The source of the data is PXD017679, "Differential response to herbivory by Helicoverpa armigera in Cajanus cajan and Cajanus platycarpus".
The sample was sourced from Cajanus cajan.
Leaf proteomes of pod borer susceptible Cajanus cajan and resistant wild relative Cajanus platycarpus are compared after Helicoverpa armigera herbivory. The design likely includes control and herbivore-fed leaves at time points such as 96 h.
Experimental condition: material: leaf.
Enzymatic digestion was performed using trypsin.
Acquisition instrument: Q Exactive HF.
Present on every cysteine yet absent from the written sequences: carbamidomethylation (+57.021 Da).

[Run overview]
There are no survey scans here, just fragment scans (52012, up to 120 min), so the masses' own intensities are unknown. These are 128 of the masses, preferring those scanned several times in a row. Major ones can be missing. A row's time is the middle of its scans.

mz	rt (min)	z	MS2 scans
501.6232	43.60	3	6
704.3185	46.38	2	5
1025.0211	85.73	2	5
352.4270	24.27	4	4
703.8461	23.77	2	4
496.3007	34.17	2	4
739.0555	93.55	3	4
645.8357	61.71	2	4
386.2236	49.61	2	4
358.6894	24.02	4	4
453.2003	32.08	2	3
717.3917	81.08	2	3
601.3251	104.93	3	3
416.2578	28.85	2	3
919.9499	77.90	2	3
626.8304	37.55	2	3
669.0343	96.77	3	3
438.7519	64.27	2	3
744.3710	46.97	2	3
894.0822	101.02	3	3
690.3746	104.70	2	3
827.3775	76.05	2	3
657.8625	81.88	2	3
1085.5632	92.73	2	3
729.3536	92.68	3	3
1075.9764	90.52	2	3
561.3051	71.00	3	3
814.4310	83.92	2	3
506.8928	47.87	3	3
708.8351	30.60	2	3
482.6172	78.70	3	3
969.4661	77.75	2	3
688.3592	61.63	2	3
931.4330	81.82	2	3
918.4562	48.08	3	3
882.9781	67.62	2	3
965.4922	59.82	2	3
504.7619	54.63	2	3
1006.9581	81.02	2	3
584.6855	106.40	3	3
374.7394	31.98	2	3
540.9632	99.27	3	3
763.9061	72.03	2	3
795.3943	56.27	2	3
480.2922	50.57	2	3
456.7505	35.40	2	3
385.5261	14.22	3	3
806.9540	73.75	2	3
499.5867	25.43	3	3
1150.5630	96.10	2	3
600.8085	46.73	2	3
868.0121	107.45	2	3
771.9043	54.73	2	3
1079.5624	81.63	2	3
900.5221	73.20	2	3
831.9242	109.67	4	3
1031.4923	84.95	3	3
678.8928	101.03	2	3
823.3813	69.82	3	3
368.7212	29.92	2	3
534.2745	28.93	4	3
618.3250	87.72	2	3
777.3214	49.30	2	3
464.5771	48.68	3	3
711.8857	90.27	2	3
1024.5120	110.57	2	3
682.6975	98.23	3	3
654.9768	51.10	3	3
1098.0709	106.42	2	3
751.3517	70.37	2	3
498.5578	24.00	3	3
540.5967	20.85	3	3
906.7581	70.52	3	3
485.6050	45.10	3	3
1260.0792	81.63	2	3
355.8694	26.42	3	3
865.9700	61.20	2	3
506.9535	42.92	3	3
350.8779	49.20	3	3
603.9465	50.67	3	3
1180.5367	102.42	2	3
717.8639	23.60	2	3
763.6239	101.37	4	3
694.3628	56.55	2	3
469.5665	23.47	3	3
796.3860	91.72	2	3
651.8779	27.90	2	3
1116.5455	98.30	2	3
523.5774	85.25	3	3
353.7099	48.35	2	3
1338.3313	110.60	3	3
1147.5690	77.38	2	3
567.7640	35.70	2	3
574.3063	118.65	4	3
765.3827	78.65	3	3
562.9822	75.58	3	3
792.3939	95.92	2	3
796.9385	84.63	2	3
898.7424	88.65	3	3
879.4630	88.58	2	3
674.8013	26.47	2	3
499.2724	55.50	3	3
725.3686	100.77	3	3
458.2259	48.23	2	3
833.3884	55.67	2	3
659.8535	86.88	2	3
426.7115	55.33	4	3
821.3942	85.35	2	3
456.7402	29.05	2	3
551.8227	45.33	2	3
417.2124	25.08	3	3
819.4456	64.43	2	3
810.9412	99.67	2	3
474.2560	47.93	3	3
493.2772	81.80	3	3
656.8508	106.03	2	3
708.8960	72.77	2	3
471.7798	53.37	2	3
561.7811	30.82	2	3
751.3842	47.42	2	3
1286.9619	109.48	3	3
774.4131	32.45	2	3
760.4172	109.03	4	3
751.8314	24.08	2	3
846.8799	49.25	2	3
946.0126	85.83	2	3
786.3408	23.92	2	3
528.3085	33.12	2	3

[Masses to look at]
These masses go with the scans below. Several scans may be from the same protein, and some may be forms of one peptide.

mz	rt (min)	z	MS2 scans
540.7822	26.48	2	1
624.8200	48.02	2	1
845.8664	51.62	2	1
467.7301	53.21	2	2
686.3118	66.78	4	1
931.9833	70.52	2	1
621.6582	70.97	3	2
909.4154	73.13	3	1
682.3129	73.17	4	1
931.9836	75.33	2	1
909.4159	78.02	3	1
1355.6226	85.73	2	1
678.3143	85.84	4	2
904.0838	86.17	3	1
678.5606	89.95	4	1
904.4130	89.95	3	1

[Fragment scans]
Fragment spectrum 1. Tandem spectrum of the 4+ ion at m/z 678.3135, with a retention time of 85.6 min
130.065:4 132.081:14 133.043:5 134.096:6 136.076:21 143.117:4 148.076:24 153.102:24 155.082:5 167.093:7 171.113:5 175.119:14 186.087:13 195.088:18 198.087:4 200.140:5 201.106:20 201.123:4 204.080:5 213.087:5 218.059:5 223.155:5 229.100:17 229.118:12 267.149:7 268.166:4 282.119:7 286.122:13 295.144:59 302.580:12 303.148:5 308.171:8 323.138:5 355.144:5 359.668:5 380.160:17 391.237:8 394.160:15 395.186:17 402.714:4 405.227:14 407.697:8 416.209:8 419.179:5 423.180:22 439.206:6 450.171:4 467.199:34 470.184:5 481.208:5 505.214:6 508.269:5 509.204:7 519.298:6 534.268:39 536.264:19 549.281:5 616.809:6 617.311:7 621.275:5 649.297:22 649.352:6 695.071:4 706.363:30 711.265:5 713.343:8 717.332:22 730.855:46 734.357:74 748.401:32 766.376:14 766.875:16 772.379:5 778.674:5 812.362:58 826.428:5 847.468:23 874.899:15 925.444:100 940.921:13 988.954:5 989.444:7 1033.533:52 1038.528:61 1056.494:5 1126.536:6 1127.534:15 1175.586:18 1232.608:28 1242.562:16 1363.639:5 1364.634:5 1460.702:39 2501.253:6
Best candidate: ANSGHPGLPMGCAPMGHILYDEVMR [firm, 99%]
From: transketolase (KK1_031309, A0A151RWZ7)
Fragment annotation: y(7) 925.444, b(8) 734.357, y(8) 1038.528, y(6) 812.362, y(12)^2 730.855, y(12) 1460.702, y(4) 534.268, b(5) 467.199, a(8) 706.363, y(10) 1232.608, int(PMGH) 423.180, b(8)-NH3 717.332, y(5) 649.297, Y immonium 136.076, int(PM-CO) 201.106, int(PMGHI) 536.264, int(GH) 195.088, y(9) 1175.586, int(PM) 229.100, y(13)^2 isotope 766.875, y(15)^2 874.899, y(3) 405.227, y(13)^2 766.376, y(1) 175.119, b(2) 186.087, int(PMG) 286.122, int(EV) 229.118, int(GHI) 308.171, b(9)^2 416.209, b(9)-NH3^2 407.697, int(GH-CO) 167.093, int(SGH) 282.119, y(10)^2 isotope 617.311, a(5) 439.206, int(PMGHIL) 649.352, y(10)^2 616.809, b(7) 621.275, y(11) isotope 1364.634, int(PG) 155.082, y(17)^2 988.954, C(cam) immonium 133.043, int(GL) 171.113, y(11) 1363.639, int(GC) 218.059, b(5)-NH3 450.171, int(GL-CO) 143.117, int(EV-CO) 201.123, int(PGL) 268.166

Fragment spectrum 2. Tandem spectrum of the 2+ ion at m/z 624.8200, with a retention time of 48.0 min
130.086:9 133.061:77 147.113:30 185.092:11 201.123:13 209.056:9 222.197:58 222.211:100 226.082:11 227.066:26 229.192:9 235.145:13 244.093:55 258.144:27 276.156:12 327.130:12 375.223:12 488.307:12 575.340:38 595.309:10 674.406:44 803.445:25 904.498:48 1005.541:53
Best candidate: DQTTEVSLVEK [firm, 99%]
From: transketolase (KK1_031309, A0A151RWZ7)
Fragment annotation: b(2) 244.093, y(9) 1005.541, y(8) 904.498, y(6) 674.406, y(5) 575.340, y(1) 147.113, y(2)-H2O 258.144, b(2)-NH3 227.066, y(7) 803.445, int(SL) 201.123, y(2) 276.156, y(4) 488.307, y(3) 375.223, b(3)-H2O 327.130, b(2)-H2O 226.082, y(1)-NH3 130.086

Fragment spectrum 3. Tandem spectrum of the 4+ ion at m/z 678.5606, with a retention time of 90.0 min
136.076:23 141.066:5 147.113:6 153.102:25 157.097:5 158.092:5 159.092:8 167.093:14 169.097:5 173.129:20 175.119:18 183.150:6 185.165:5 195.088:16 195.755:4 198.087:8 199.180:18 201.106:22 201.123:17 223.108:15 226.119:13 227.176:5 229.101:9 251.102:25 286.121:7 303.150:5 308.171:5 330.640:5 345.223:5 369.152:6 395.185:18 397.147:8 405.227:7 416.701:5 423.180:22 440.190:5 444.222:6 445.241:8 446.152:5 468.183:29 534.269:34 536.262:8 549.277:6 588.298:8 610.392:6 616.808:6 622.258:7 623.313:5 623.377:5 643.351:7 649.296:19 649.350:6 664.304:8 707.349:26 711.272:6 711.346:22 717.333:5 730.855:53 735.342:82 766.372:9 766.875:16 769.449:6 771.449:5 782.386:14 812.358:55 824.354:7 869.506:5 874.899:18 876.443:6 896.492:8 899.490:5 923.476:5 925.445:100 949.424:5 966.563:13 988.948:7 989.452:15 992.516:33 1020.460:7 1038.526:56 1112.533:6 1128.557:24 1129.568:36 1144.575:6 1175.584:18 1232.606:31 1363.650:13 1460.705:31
Against scan 1, the neutral mass is about 0.99 Da heavier. Recurring here: scan 1's y(10), y(10)^2, y(11), y(12), y(12)^2, y(13)^2, y(15)^2 and y(17)^2. Shifted by that mass, divided by the ion's charge: scan 1's b(5) to 468.183, b(7) to 622.258, b(8) to 735.342, b(9)^2 to 416.701.
Best candidate: AN[Deamidated]SGHPGLPMGCAPMGHILYDEVMR [good, 95%]
From: transketolase (KK1_031309, A0A151RWZ7)
Fragment annotation: y(7) 925.445, b(8) 735.342, y(8) 1038.526, y(6) 812.358, y(12)^2 730.855, y(4) 534.269, y(12) 1460.705, y(10) 1232.606, b(5) 468.183, a(8) 707.349, Y immonium 136.076, int(PM-CO) 201.106, int(PMGH) 423.180, y(5) 649.296, y(15)^2 874.899, y(9) 1175.584, int(IL-CO) 199.180, y(1) 175.119, int(GH) 195.088, y(13)^2 isotope 766.875, y(17)^2 isotope 989.452, int(GH-CO) 167.093, y(11) 1363.650, int(PM) 229.101, y(13)^2 766.372, int(PMGHI) 536.262, y(9)^2 588.298, int(N[Deamidated]SGH) 397.147, b(7) 622.258, y(17)^2 988.948, int(PMG) 286.121, b(11) 1020.460, y(3) 405.227, y(10)^2 616.808, int(PMGHIL) 649.350, int(AP) 169.097, b(9)^2 416.701, int(GHI) 308.171, b(8)-H2O 717.333, y(1)-NH3 158.092, int(PMGC) 446.152, a(5) 440.190, int(IL) 227.176

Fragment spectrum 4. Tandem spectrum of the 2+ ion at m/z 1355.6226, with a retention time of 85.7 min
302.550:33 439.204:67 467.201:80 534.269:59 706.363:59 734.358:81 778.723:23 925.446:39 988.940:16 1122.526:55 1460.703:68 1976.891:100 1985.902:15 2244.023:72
The same neutral mass as scan 1, in a different charge state and at about the same time. Shared peaks include that scan's b(5), b(8), y(4), y(7), y(12) and y(17)^2.
Best candidate: ANSGHPGLPMGCAPMGHILYDEVMR [tentative, 60%]
From: transketolase (KK1_031309, A0A151RWZ7), if the peptide is right
Fragment annotation: y(17) 1976.891, b(8) 734.358, b(5) 467.201, y(12) 1460.703, a(5) 439.204, a(8) 706.363, y(4) 534.269, y(20)^2 1122.526, y(7) 925.446, y(17)^2 988.940

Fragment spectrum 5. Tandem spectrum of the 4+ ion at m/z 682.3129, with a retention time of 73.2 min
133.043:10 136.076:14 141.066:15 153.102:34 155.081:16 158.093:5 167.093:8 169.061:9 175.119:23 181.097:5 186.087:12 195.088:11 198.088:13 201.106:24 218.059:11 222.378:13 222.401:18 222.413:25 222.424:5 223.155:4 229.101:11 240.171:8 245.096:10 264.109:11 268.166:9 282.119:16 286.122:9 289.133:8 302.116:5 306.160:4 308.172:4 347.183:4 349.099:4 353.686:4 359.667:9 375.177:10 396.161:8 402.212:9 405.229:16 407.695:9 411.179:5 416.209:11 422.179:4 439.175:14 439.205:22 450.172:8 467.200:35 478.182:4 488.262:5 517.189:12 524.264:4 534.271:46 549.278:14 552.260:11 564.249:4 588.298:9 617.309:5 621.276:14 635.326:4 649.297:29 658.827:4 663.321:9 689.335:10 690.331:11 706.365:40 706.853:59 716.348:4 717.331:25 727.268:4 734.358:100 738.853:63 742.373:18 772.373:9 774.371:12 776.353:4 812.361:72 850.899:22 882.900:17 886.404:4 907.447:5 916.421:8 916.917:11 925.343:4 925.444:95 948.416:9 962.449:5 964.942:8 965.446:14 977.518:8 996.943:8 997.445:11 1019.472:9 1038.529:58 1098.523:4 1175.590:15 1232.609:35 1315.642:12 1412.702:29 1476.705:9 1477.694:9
Relative to scan 1, the neutral mass is about 16.00 Da heavier. Recurring here: that scan's y(3), y(4), y(5), y(6), y(7), y(8), y(9) and y(10). Shifted by that mass, divided by the ion's charge: that scan's y(12) to 1476.705, y(12)^2 to 738.853, y(13)^2 to 774.371, y(15)^2 to 882.900, y(17)^2 to 996.943.
Best candidate: ANSGHPGLPMGCAPM[Oxidation]GHILYDEVMR [firm, 99%]
From: transketolase (KK1_031309, A0A151RWZ7)
Fragment annotation: b(8) 734.358, y(7) 925.444, y(6) 812.361, y(12)^2 738.853, y(12)-CH4SO^2 706.853, y(8) 1038.529, y(4) 534.271, a(8) 706.365, y(10) 1232.609, b(5) 467.200, y(12)-CH4SO 1412.702, y(5) 649.297, b(8)-NH3 717.331, int(PM-CO) 201.106, y(1) 175.119, a(5) 439.205, y(15)-CH4SO^2 850.899, y(13)-CH4SO^2 742.373, y(15)^2 882.900, int(SGH) 282.119, y(3) 405.229, int(PG) 155.081, y(9) 1175.590, int(PM[Oxidation]GH) 439.175, b(7) 621.276, Y immonium 136.076, y(17)-CH4SO^2 isotope 965.446, int(PMGCA) 517.189, y(13)^2 774.371, y(11)-CH4SO 1315.642, b(2) 186.087, y(17)^2 isotope 997.445, y(11)^2 690.331, int(GH) 195.088, y(16)-CH4SO^2 isotope 916.917, int(PM) 229.101, b(9)^2 416.209, int(PM[Oxidation]GHI) 552.260, int(SGH-H2O) 264.109, int(GC) 218.059, int(PM[Oxidation]) 245.096, C(cam) immonium 133.043, b(2)-NH3 169.061, b(9)-NH3^2 407.695, y(9)^2 588.298, y(16)^2 948.416, y(12) 1476.705, int(PMG) 286.122, b(11) 1019.472, int(PGL) 268.166, int(NSGH) 396.161, y(2)-NH3 289.133, y(17)^2 996.943, y(17)-CH4SO^2 964.942, b(5)-NH3 450.172, y(16)-CH4SO^2 916.421, int(GH-CO) 167.093, int(PM[Oxidation]G) 302.116, b(10) 962.449, a(2) 158.093, b(8)-H2O 716.348, int(GHI) 308.172, b(6) 564.249, y(2) 306.160, int(MGC) 349.099

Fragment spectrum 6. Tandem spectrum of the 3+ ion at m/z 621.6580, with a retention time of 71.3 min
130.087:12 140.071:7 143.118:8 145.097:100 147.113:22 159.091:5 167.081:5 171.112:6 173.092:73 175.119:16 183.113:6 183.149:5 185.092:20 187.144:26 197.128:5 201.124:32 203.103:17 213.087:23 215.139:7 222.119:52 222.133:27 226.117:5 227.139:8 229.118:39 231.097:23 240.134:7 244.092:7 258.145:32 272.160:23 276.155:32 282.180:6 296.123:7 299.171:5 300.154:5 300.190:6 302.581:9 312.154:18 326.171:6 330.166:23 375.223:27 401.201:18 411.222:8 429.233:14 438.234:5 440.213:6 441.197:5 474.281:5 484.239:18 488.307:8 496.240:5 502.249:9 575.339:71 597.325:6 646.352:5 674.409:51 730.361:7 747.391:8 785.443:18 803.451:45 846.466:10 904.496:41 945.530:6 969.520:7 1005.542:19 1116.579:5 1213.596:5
Relative to scan 2, this peptide measures about 614.33 Da heavier. The peaks in common include scan 2's y(2), y(3), y(4), y(5), y(6), y(7), y(8) and y(9).
Best candidate: TAVETLDQTTEVSLVEK [firm, 99%]
From: transketolase (KK1_031309, A0A151RWZ7)
Fragment annotation: a(2) 145.097, b(2) 173.092, y(5) 575.339, y(6) 674.409, y(7) 803.451, y(8) 904.496, int(VE) 229.118, int(SL) 201.124, y(2) 276.155, y(2)-H2O 258.145, y(3) 375.223, int(TL-CO) 187.144, int(ET) 231.097, int(ET-H2O) 213.087, int(VET) 330.166, b(3) 272.160, y(1) 147.113, int(TT-H2O) 185.092, y(9) 1005.542, b(4) 401.201, int(VET-H2O) 312.154, y(7)-H2O 785.443, b(5)-H2O 484.239, int(TT) 203.103, int(EVSL) 429.233, y(1)-NH3 130.087, b(5) 502.249, y(4) 488.307, int(AV-CO) 143.118, int(DQ) 244.092, b(7) 730.361, int(TL) 215.139, int(VSL-H2O) 282.180, int(SL-H2O) 183.113, b(6)-H2O 597.325, int(AV) 171.112, int(VSL) 300.190, int(AVE) 300.154, y(10)-NH3 1116.579, int(TL-H2O) 197.128

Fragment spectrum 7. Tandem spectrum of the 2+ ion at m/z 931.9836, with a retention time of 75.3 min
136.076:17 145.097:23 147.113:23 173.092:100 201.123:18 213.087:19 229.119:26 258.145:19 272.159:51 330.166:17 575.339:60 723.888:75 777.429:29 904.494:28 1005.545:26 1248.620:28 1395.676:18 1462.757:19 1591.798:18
Same neutral mass as scan 6, in a different charge state, but 4 min later. The peaks in common include that scan's b(2), b(3), y(1), y(5), y(8) and y(9).
Best candidate: TAVETLDQTTEVSLVEK [firm, 99%]
From: transketolase (KK1_031309, A0A151RWZ7)
Fragment annotation: b(2) 173.092, y(5) 575.339, b(3) 272.159, y(11) 1248.620, y(8) 904.494, y(9) 1005.545, int(VE) 229.119, a(2) 145.097, y(1) 147.113, y(13) 1462.757, y(2)-H2O 258.145, y(14) 1591.798, int(SL) 201.123, int(VET) 330.166

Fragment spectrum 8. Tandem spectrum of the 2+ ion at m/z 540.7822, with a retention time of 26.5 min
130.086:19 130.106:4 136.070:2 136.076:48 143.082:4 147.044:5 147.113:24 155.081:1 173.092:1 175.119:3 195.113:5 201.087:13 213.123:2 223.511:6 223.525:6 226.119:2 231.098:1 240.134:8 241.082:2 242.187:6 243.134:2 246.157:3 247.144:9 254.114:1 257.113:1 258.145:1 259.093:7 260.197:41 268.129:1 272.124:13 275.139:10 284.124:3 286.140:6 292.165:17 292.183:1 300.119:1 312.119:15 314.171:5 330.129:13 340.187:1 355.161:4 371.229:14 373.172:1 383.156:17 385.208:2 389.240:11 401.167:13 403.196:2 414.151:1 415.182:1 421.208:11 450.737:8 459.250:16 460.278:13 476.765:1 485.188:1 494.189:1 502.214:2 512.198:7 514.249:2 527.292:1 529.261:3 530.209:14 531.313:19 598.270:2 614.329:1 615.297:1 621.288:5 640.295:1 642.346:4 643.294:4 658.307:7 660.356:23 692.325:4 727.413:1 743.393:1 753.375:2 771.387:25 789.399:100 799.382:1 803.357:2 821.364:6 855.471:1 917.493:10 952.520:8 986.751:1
Best candidate: YKEEAAELK [firm, 99%]
From: a variant or close relative of transketolase (KK1_031309, A0A151RWZ7)
Fragment annotation: y(7) 789.399, Y immonium 136.076, y(2) 260.197, y(7)-H2O 771.387, y(1) 147.113, y(6) 660.356, y(5) 531.313, y(1)-NH3 130.086, b(2) 292.165, y(8)^2 459.250, int(EEA-H2O) 312.119, y(3)-H2O 371.229, int(EEA) 330.129, int(EEAA) 401.167, int(EA) 201.087, y(4) 460.278, int(EAA) 272.124, b(3) 421.208, y(3) 389.240, b(2)-NH3 275.139, y(8) 917.493, y(8)-NH3^2 450.737, int(KE-H2O) 240.134, int(EE) 259.093, b(7) 821.364, y(2)-H2O 242.187, int(AEL) 314.171, b(5) 621.288, b(6) 692.325, y(6)-H2O 642.346, int(AA) 143.082, b(3)-H2O 403.196, int(EE-H2O) 241.082, b(7)-H2O 803.357, int(EL) 243.134, int(AAEL) 385.208, int(KE) 258.145, int(EE-CO) 231.098, int(EAA-H2O) 254.114, int(EA-CO) 173.092

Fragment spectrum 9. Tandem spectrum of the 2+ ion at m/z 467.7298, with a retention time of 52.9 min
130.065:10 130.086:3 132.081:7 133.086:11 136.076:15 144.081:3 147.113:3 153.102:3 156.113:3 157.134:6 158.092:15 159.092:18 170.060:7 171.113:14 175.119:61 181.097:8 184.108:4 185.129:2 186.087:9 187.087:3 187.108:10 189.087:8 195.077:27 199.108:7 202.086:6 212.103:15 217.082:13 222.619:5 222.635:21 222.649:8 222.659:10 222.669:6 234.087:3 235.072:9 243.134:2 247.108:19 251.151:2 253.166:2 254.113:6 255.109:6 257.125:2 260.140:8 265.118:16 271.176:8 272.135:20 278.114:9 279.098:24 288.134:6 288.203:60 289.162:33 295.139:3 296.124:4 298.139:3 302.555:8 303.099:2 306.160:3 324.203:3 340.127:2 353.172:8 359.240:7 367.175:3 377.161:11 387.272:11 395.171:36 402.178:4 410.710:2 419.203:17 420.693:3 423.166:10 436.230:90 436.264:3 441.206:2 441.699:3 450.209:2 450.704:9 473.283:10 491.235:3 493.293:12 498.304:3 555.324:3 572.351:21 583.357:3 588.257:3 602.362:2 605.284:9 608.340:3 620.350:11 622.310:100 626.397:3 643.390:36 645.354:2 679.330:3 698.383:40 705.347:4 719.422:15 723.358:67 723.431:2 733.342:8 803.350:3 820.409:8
Best candidate: NPTWFNR [firm, 99%]
From: transketolase (KK1_031309, A0A151RWZ7)
Fragment annotation: y(4) 622.310, y(3) 436.230, y(5) 723.358, y(1) 175.119, y(2) 289.162, b(2)-NH3 195.077, y(2)-NH3 272.135, W immonium 159.092, y(3)-NH3 419.203, b(2) 212.103, y(1)-NH3 158.092, int(PT-CO) 171.113, y(4)-NH3 605.284, int(TW-CO) 260.140, y(6) 820.409, int(PT-H2O) 181.097, int(PT) 199.108, int(TW) 288.134, y(5)-H2O 705.347, a(2) 184.108, b(3)-NH3 296.124, b(3)-H2O 295.139, y(6)^2 410.710

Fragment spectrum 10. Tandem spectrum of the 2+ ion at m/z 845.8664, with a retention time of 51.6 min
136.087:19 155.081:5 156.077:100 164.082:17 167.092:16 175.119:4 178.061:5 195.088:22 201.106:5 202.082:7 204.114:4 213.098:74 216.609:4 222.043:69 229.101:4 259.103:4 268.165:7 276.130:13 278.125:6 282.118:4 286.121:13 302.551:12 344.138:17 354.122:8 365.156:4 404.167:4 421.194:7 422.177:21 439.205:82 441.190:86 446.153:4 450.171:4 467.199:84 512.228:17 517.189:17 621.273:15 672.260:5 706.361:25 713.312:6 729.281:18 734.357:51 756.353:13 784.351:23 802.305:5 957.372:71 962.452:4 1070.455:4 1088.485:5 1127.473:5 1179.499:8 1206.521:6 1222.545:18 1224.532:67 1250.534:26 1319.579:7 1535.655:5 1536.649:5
Relative to scan 1, this peptide measures about 1019.51 Da lighter. Shared peaks include that scan's b(5), b(7) and b(8). Shifted by that mass: scan 1's y(9) to 156.077 (y(1) here), y(10) to 213.098 (y(2) here), y(11) to 344.138 (y(3) here), y(12) to 441.190 (y(4) here).
Best candidate: ANSGHPGLPMGCAPMGH [firm, 99%]
From: transketolase (KK1_031309, A0A151RWZ7)
Fragment annotation: y(1) 156.077, y(4) 441.190, b(5) 467.199, a(5) 439.205, y(2) 213.098, y(9) 957.372, y(12) 1224.532, b(8) 734.357, b(13) 1250.534, a(8) 706.361, y(2)-H2O 195.088, y(7) 729.281, a(13) 1222.545, y(3) 344.138, int(PMGCA) 517.189, y(5) 512.228, b(7) 621.273, int(PMG) 286.121, b(12) 1179.499, int(NS) 202.082, int(PGL) 268.165, y(6) 672.260, int(PM-CO) 201.106, int(PG) 155.081, b(16) isotope 1536.649, y(11) 1127.473, b(16) 1535.655, b(10) 962.452, int(NSG) 259.103, y(10) 1070.455, int(SGH) 282.118, b(5)-NH3 450.171, int(PM) 229.101, int(PMGC) 446.153

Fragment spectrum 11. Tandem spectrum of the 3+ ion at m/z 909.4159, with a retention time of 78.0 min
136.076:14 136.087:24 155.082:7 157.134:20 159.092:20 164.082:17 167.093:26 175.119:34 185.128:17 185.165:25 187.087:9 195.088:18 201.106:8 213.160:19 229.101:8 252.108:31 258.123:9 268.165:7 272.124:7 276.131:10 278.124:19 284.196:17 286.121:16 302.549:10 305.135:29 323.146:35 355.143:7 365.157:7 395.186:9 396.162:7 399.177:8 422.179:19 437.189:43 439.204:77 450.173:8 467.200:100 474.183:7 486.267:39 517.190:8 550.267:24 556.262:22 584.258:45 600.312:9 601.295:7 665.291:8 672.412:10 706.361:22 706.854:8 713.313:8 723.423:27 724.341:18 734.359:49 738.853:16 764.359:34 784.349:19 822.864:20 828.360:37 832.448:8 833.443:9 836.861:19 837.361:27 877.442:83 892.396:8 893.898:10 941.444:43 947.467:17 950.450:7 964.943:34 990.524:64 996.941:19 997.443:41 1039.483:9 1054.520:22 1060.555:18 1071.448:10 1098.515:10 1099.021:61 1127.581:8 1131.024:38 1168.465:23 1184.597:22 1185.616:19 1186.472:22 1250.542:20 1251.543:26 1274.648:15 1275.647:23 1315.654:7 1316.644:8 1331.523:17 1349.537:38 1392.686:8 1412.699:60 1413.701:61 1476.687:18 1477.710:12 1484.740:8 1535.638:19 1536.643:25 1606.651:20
Same neutral mass as scan 5, in a different charge state, but 5 min later. A modification may sit on another residue here, which would move the fragments between the two sites. The peaks in common include scan 5's b(5), b(8), y(1), y(12), y(12)^2 and y(17)^2.
Best candidate: ANSGHPGLPMGCAPMGHILYDEVM[Oxidation]R [good, 90%]
From: transketolase (KK1_031309, A0A151RWZ7)
Fragment annotation: b(5) 467.200, y(7)-CH4SO 877.442, a(5) 439.204, y(8)-CH4SO 990.524, y(12)-CH4SO isotope 1413.701, y(12)-CH4SO 1412.699, b(8) 734.359, y(7) 941.444, y(17)^2 isotope 997.443, y(4)-CH4SO 486.267, y(6) 828.360, y(17)-CH4SO^2 964.943, y(6)-CH4SO 764.359, y(1) 175.119, b(17)^2 isotope 837.361, b(13) isotope 1251.543, b(16) isotope 1536.643, y(4) 550.267, a(8) 706.361, y(8) 1054.520, b(13) 1250.542, b(17)^2 836.861, b(16) 1535.638, y(17)^2 996.941, y(12) 1476.687, int(PMG) 286.121, y(12)^2 738.853, Y immonium 136.076, int(PMGCA) 517.190, b(5)-NH3 450.173, y(5) 665.291, y(12)-CH4SO^2 706.854, y(9)-CH4SO 1127.581, y(11)-CH4SO 1315.654, int(PGL) 268.165, y(5)-CH4SO 601.295, int(NSGH) 396.162

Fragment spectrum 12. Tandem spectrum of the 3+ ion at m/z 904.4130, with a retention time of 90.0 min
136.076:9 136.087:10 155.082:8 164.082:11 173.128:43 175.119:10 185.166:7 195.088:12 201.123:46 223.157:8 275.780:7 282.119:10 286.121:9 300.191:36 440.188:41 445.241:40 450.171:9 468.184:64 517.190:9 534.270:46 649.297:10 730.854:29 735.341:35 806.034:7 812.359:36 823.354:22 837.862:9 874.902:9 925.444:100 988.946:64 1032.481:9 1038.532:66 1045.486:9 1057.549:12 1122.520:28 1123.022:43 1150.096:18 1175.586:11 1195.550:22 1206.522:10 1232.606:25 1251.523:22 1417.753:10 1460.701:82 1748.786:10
The same neutral mass as scan 3, at another charge and at about the same time. Shared peaks include scan 3's y(7), y(8), y(9), y(10), y(12), y(12)^2, y(15)^2 and y(17)^2.
Best candidate: AN[Deamidated]SGHPGLPMGCAPMGHILYDEVMR [good, 95%]
From: transketolase (KK1_031309, A0A151RWZ7)
Fragment annotation: y(7) 925.444, y(12) 1460.701, y(8) 1038.532, b(5) 468.184, y(17)^2 988.946, y(4) 534.270, y(20)^2 isotope 1123.022, a(5) 440.188, y(6) 812.359, b(8) 735.341, y(12)^2 730.854, y(20)^2 1122.520, y(10) 1232.606, b(13) 1251.523, int(GH) 195.088, y(9) 1175.586, y(1) 175.119, int(SGH) 282.119, y(5) 649.297, y(15) 1748.786, y(15)^2 874.902, Y immonium 136.076, int(PMGCA) 517.190, y(18)^2 1045.486, int(PMG) 286.121, b(5)-H2O 450.171, int(PG) 155.082

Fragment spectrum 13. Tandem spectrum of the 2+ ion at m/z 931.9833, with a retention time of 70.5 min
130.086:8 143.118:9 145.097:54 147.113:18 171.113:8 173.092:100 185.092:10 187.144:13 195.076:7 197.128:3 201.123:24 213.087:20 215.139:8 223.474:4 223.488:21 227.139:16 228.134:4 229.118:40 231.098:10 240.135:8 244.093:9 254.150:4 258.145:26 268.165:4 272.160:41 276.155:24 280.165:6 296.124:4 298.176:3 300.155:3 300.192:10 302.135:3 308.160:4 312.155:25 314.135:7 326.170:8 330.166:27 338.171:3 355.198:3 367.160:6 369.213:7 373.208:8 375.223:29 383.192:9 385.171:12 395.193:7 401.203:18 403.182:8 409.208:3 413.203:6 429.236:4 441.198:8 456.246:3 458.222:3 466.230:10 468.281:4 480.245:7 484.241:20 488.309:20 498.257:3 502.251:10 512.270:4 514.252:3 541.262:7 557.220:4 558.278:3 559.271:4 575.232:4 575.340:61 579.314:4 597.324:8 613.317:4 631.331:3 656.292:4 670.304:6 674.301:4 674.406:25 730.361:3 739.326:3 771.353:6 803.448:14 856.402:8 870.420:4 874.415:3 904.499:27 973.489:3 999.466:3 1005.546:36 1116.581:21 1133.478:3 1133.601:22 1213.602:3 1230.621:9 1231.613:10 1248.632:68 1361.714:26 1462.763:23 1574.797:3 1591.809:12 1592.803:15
The same neutral mass as scan 6, in a different charge state. Shared peaks include that scan's y(2), y(3), y(4), y(5), y(6), y(7), y(8) and y(9).
Best candidate: TAVETLDQTTEVSLVEK [firm, 99%]
From: transketolase (KK1_031309, A0A151RWZ7)
Fragment annotation: b(2) 173.092, y(11) 1248.632, y(5) 575.340, a(2) 145.097, b(3) 272.160, int(VE) 229.118, y(9) 1005.546, y(3) 375.223, y(8) 904.499, int(VET) 330.166, y(12) 1361.714, y(2)-H2O 258.145, y(6) 674.406, int(VET-H2O) 312.155, y(2) 276.155, int(SL) 201.123, y(13) 1462.763, y(10) 1133.601, y(10)-NH3 1116.581, y(4) 488.309, int(ET-H2O) 213.087, b(5)-H2O 484.241, b(4) 401.203, y(1) 147.113, y(14) isotope 1592.803, y(7) 803.448, int(TL-CO) 187.144, y(14) 1591.809, y(11)-NH3 1231.613, int(ET) 231.098, b(5) 502.251, int(VSL) 300.192, b(4)-H2O 383.192, int(AV-CO) 143.118, y(11)-H2O 1230.621, int(DQ) 244.093, a(4) 373.208, b(6)-H2O 597.324, y(1)-NH3 130.086, int(TL) 215.139, int(AV) 171.113, b(3)-H2O 254.150, int(EVSL) 429.236, b(7) 730.361, int(AVE) 300.155, int(TL-H2O) 197.128, int(TLDQ) 458.222

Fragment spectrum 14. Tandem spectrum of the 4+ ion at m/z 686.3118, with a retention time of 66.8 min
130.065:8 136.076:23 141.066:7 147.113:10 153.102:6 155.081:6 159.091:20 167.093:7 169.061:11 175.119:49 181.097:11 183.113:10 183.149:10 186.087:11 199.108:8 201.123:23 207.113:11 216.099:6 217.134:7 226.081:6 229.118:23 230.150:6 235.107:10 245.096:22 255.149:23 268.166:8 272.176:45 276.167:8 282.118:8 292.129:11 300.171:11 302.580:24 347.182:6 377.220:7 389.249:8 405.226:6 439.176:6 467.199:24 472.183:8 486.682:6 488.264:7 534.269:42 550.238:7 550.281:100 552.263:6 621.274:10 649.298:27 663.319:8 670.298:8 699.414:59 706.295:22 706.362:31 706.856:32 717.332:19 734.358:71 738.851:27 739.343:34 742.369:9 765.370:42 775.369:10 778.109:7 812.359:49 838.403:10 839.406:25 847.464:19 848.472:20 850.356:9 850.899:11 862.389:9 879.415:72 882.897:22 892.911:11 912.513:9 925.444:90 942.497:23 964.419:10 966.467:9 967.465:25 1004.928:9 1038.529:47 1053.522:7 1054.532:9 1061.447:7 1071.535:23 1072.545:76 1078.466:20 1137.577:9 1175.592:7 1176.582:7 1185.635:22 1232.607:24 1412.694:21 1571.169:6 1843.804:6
Relative to scan 11, this peptide measures about 15.99 Da heavier. Shared peaks include scan 11's b(5), b(8), y(1) and y(12)^2.
Best candidate: ANSGHPGLPM[Oxidation]GCAPM[Oxidation]GHILYDEVMR [firm, 99%]
From: transketolase (KK1_031309, A0A151RWZ7)
Fragment annotation: y(7) 925.444, b(8) 734.358, y(6) 812.359, y(1) 175.119, y(8) 1038.529, y(4) 534.269, y(13)-H2O^2 765.370, y(12)-CH4SO^2 706.856, a(8) 706.362, y(5) 649.298, y(12)^2 738.851, y(10) 1232.607, b(5) 467.199, Y immonium 136.076, y(15)^2 882.897, y(12)-CH4SO 1412.694, b(8)-NH3 717.332, b(2) 186.087, y(15)-CH4SO^2 850.899, b(2)-NH3 169.061, b(7) 621.274, y(17)^3 670.298, int(PGL) 268.166, int(SGH) 282.118, y(9) 1175.592, int(PM[Oxidation]GHI) 552.263, y(3) 405.226, int(PM[Oxidation]GH) 439.176

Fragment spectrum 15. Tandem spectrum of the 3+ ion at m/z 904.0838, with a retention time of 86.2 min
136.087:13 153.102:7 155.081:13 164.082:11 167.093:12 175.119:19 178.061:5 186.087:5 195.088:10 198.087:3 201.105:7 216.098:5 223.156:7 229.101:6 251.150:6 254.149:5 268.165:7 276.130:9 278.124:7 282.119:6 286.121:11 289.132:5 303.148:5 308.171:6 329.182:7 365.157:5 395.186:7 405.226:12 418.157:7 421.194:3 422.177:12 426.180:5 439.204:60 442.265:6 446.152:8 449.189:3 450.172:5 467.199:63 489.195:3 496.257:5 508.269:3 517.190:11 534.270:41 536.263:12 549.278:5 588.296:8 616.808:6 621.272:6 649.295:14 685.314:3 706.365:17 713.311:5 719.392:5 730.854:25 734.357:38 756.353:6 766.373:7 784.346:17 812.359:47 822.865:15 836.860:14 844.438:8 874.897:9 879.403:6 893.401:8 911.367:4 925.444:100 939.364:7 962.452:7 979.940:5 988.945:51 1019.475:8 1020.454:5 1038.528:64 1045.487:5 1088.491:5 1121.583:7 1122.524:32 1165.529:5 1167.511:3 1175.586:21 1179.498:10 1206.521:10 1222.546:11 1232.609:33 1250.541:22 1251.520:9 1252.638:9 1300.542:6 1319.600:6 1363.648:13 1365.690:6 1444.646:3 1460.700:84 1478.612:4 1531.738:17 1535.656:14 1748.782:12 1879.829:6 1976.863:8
Same neutral mass as scan 1, at another charge. Shared peaks include that scan's y(10), y(10)^2, y(11), y(12), y(12)^2, y(13)^2, y(15)^2 and y(17)^2.
Best candidate: ANSGHPGLPMGCAPMGHILYDEVMR [firm, 99%]
From: transketolase (KK1_031309, A0A151RWZ7)
Fragment annotation: y(7) 925.444, y(12) 1460.700, y(8) 1038.528, b(5) 467.199, a(5) 439.204, y(17)^2 988.945, y(6) 812.359, y(4) 534.270, b(8) 734.357, y(10) 1232.609, y(20)^2 1122.524, y(12)^2 730.854, b(13) 1250.541, y(9) 1175.586, y(1) 175.119, a(8) 706.365, y(13) 1531.738, b(17)^2 836.860, y(5) 649.295, b(16) 1535.656, int(PG) 155.081, y(11) 1363.648, y(15) 1748.782, int(PMGHI) 536.263, int(GH-CO) 167.093, y(3) 405.226, int(PMGCA) 517.190, a(13) 1222.546, int(PMG) 286.121, int(GH) 195.088, b(12) 1179.498, y(15)^2 874.897, b(18)^2 893.401, b(11) 1019.475, int(PMGC) 446.152, y(9)^2 588.296, int(PGL) 268.165, b(10) 962.452, int(HI-CO) 223.156, int(PM-CO) 201.105, y(13)^2 766.373, b(7) 621.272, int(HI) 251.150, y(10)^2 616.808, int(GHI) 308.171, int(PM) 229.101, y(16) 1879.829, int(SGH) 282.119, y(2)-NH3 289.132, y(17)-H2O^2 979.940, y(18)^2 1045.487, b(2) 186.087, b(5)-NH3 450.172, int(PGLPM) 496.257, b(5)-H2O 449.189

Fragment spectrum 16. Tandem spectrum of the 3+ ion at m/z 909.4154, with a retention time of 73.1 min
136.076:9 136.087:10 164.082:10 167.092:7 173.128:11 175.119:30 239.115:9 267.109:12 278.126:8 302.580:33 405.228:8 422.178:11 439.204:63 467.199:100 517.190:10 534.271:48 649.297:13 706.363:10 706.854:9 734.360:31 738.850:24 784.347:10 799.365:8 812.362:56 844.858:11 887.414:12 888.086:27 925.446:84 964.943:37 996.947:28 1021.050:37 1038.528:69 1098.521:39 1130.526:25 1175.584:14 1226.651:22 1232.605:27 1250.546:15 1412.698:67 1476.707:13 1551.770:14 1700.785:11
Same precursor as scan 11, but 5 min earlier. A modification may sit on another residue here, which would move the fragments between the two sites. Shared peaks include scan 11's b(5), b(8), b(13), y(1), y(12), y(12)^2 and y(17)^2.
Best candidate: ANSGHPGLPMGCAPM[Oxidation]GHILYDEVMR [firm, 99%]
From: transketolase (KK1_031309, A0A151RWZ7)
Fragment annotation: b(5) 467.199, y(7) 925.446, y(8) 1038.528, y(12)-CH4SO 1412.698, a(5) 439.204, y(6) 812.362, y(4) 534.271, y(20)-CH4SO^2 1098.521, y(17)-CH4SO^2 964.943, b(8) 734.360, y(1) 175.119, y(17)^2 996.947, precursor-CH4SO^3 888.086, y(10) 1232.605, y(20)^2 1130.526, y(12)^2 738.850, b(13) 1250.546, y(9) 1175.584, y(5) 649.297, y(12) 1476.707, b(17)^2 844.858, y(15)-CH4SO 1700.785, a(8) 706.363, int(PMGCA) 517.190, Y immonium 136.076, y(12)-CH4SO^2 706.854, y(3) 405.228

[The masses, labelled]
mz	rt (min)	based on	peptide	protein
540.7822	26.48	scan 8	YKEEAAELK	a variant or close relative of transketolase (A0A151RWZ7)
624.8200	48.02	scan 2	DQTTEVSLVEK	transketolase (A0A151RWZ7)
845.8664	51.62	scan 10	ANSGHPGLPMGCAPMGH	transketolase (A0A151RWZ7)
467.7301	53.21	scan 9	NPTWFNR	transketolase (A0A151RWZ7)
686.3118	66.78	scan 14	ANSGHPGLPM[Oxidation]GCAPM[Oxidation]GHILYDEVMR	transketolase (A0A151RWZ7)
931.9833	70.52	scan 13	TAVETLDQTTEVSLVEK	transketolase (A0A151RWZ7)
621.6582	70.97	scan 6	TAVETLDQTTEVSLVEK	transketolase (A0A151RWZ7)
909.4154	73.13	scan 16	ANSGHPGLPMGCAPM[Oxidation]GHILYDEVMR	transketolase (A0A151RWZ7)
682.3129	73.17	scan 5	ANSGHPGLPMGCAPM[Oxidation]GHILYDEVMR	transketolase (A0A151RWZ7)
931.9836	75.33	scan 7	TAVETLDQTTEVSLVEK	transketolase (A0A151RWZ7)
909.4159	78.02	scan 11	ANSGHPGLPMGCAPMGHILYDEVM[Oxidation]R	transketolase (A0A151RWZ7)
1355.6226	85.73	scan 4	ANSGHPGLPMGCAPMGHILYDEVMR (uncertain)	transketolase (A0A151RWZ7), if the peptide is right
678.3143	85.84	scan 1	ANSGHPGLPMGCAPMGHILYDEVMR	transketolase (A0A151RWZ7)
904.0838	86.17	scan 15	ANSGHPGLPMGCAPMGHILYDEVMR	transketolase (A0A151RWZ7)
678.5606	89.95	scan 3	AN[Deamidated]SGHPGLPMGCAPMGHILYDEVMR	transketolase (A0A151RWZ7)
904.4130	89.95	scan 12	AN[Deamidated]SGHPGLPMGCAPMGHILYDEVMR	transketolase (A0A151RWZ7)

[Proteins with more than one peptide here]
- Scans 1, 2, 3, 5, 6, 7, 8, 9, 10, 11, 12, 13, 14, 15 and 16: 6 peptides of transketolase (KK1_031309, A0A151RWZ7) or of its close relatives. Scan 4 may belong here too.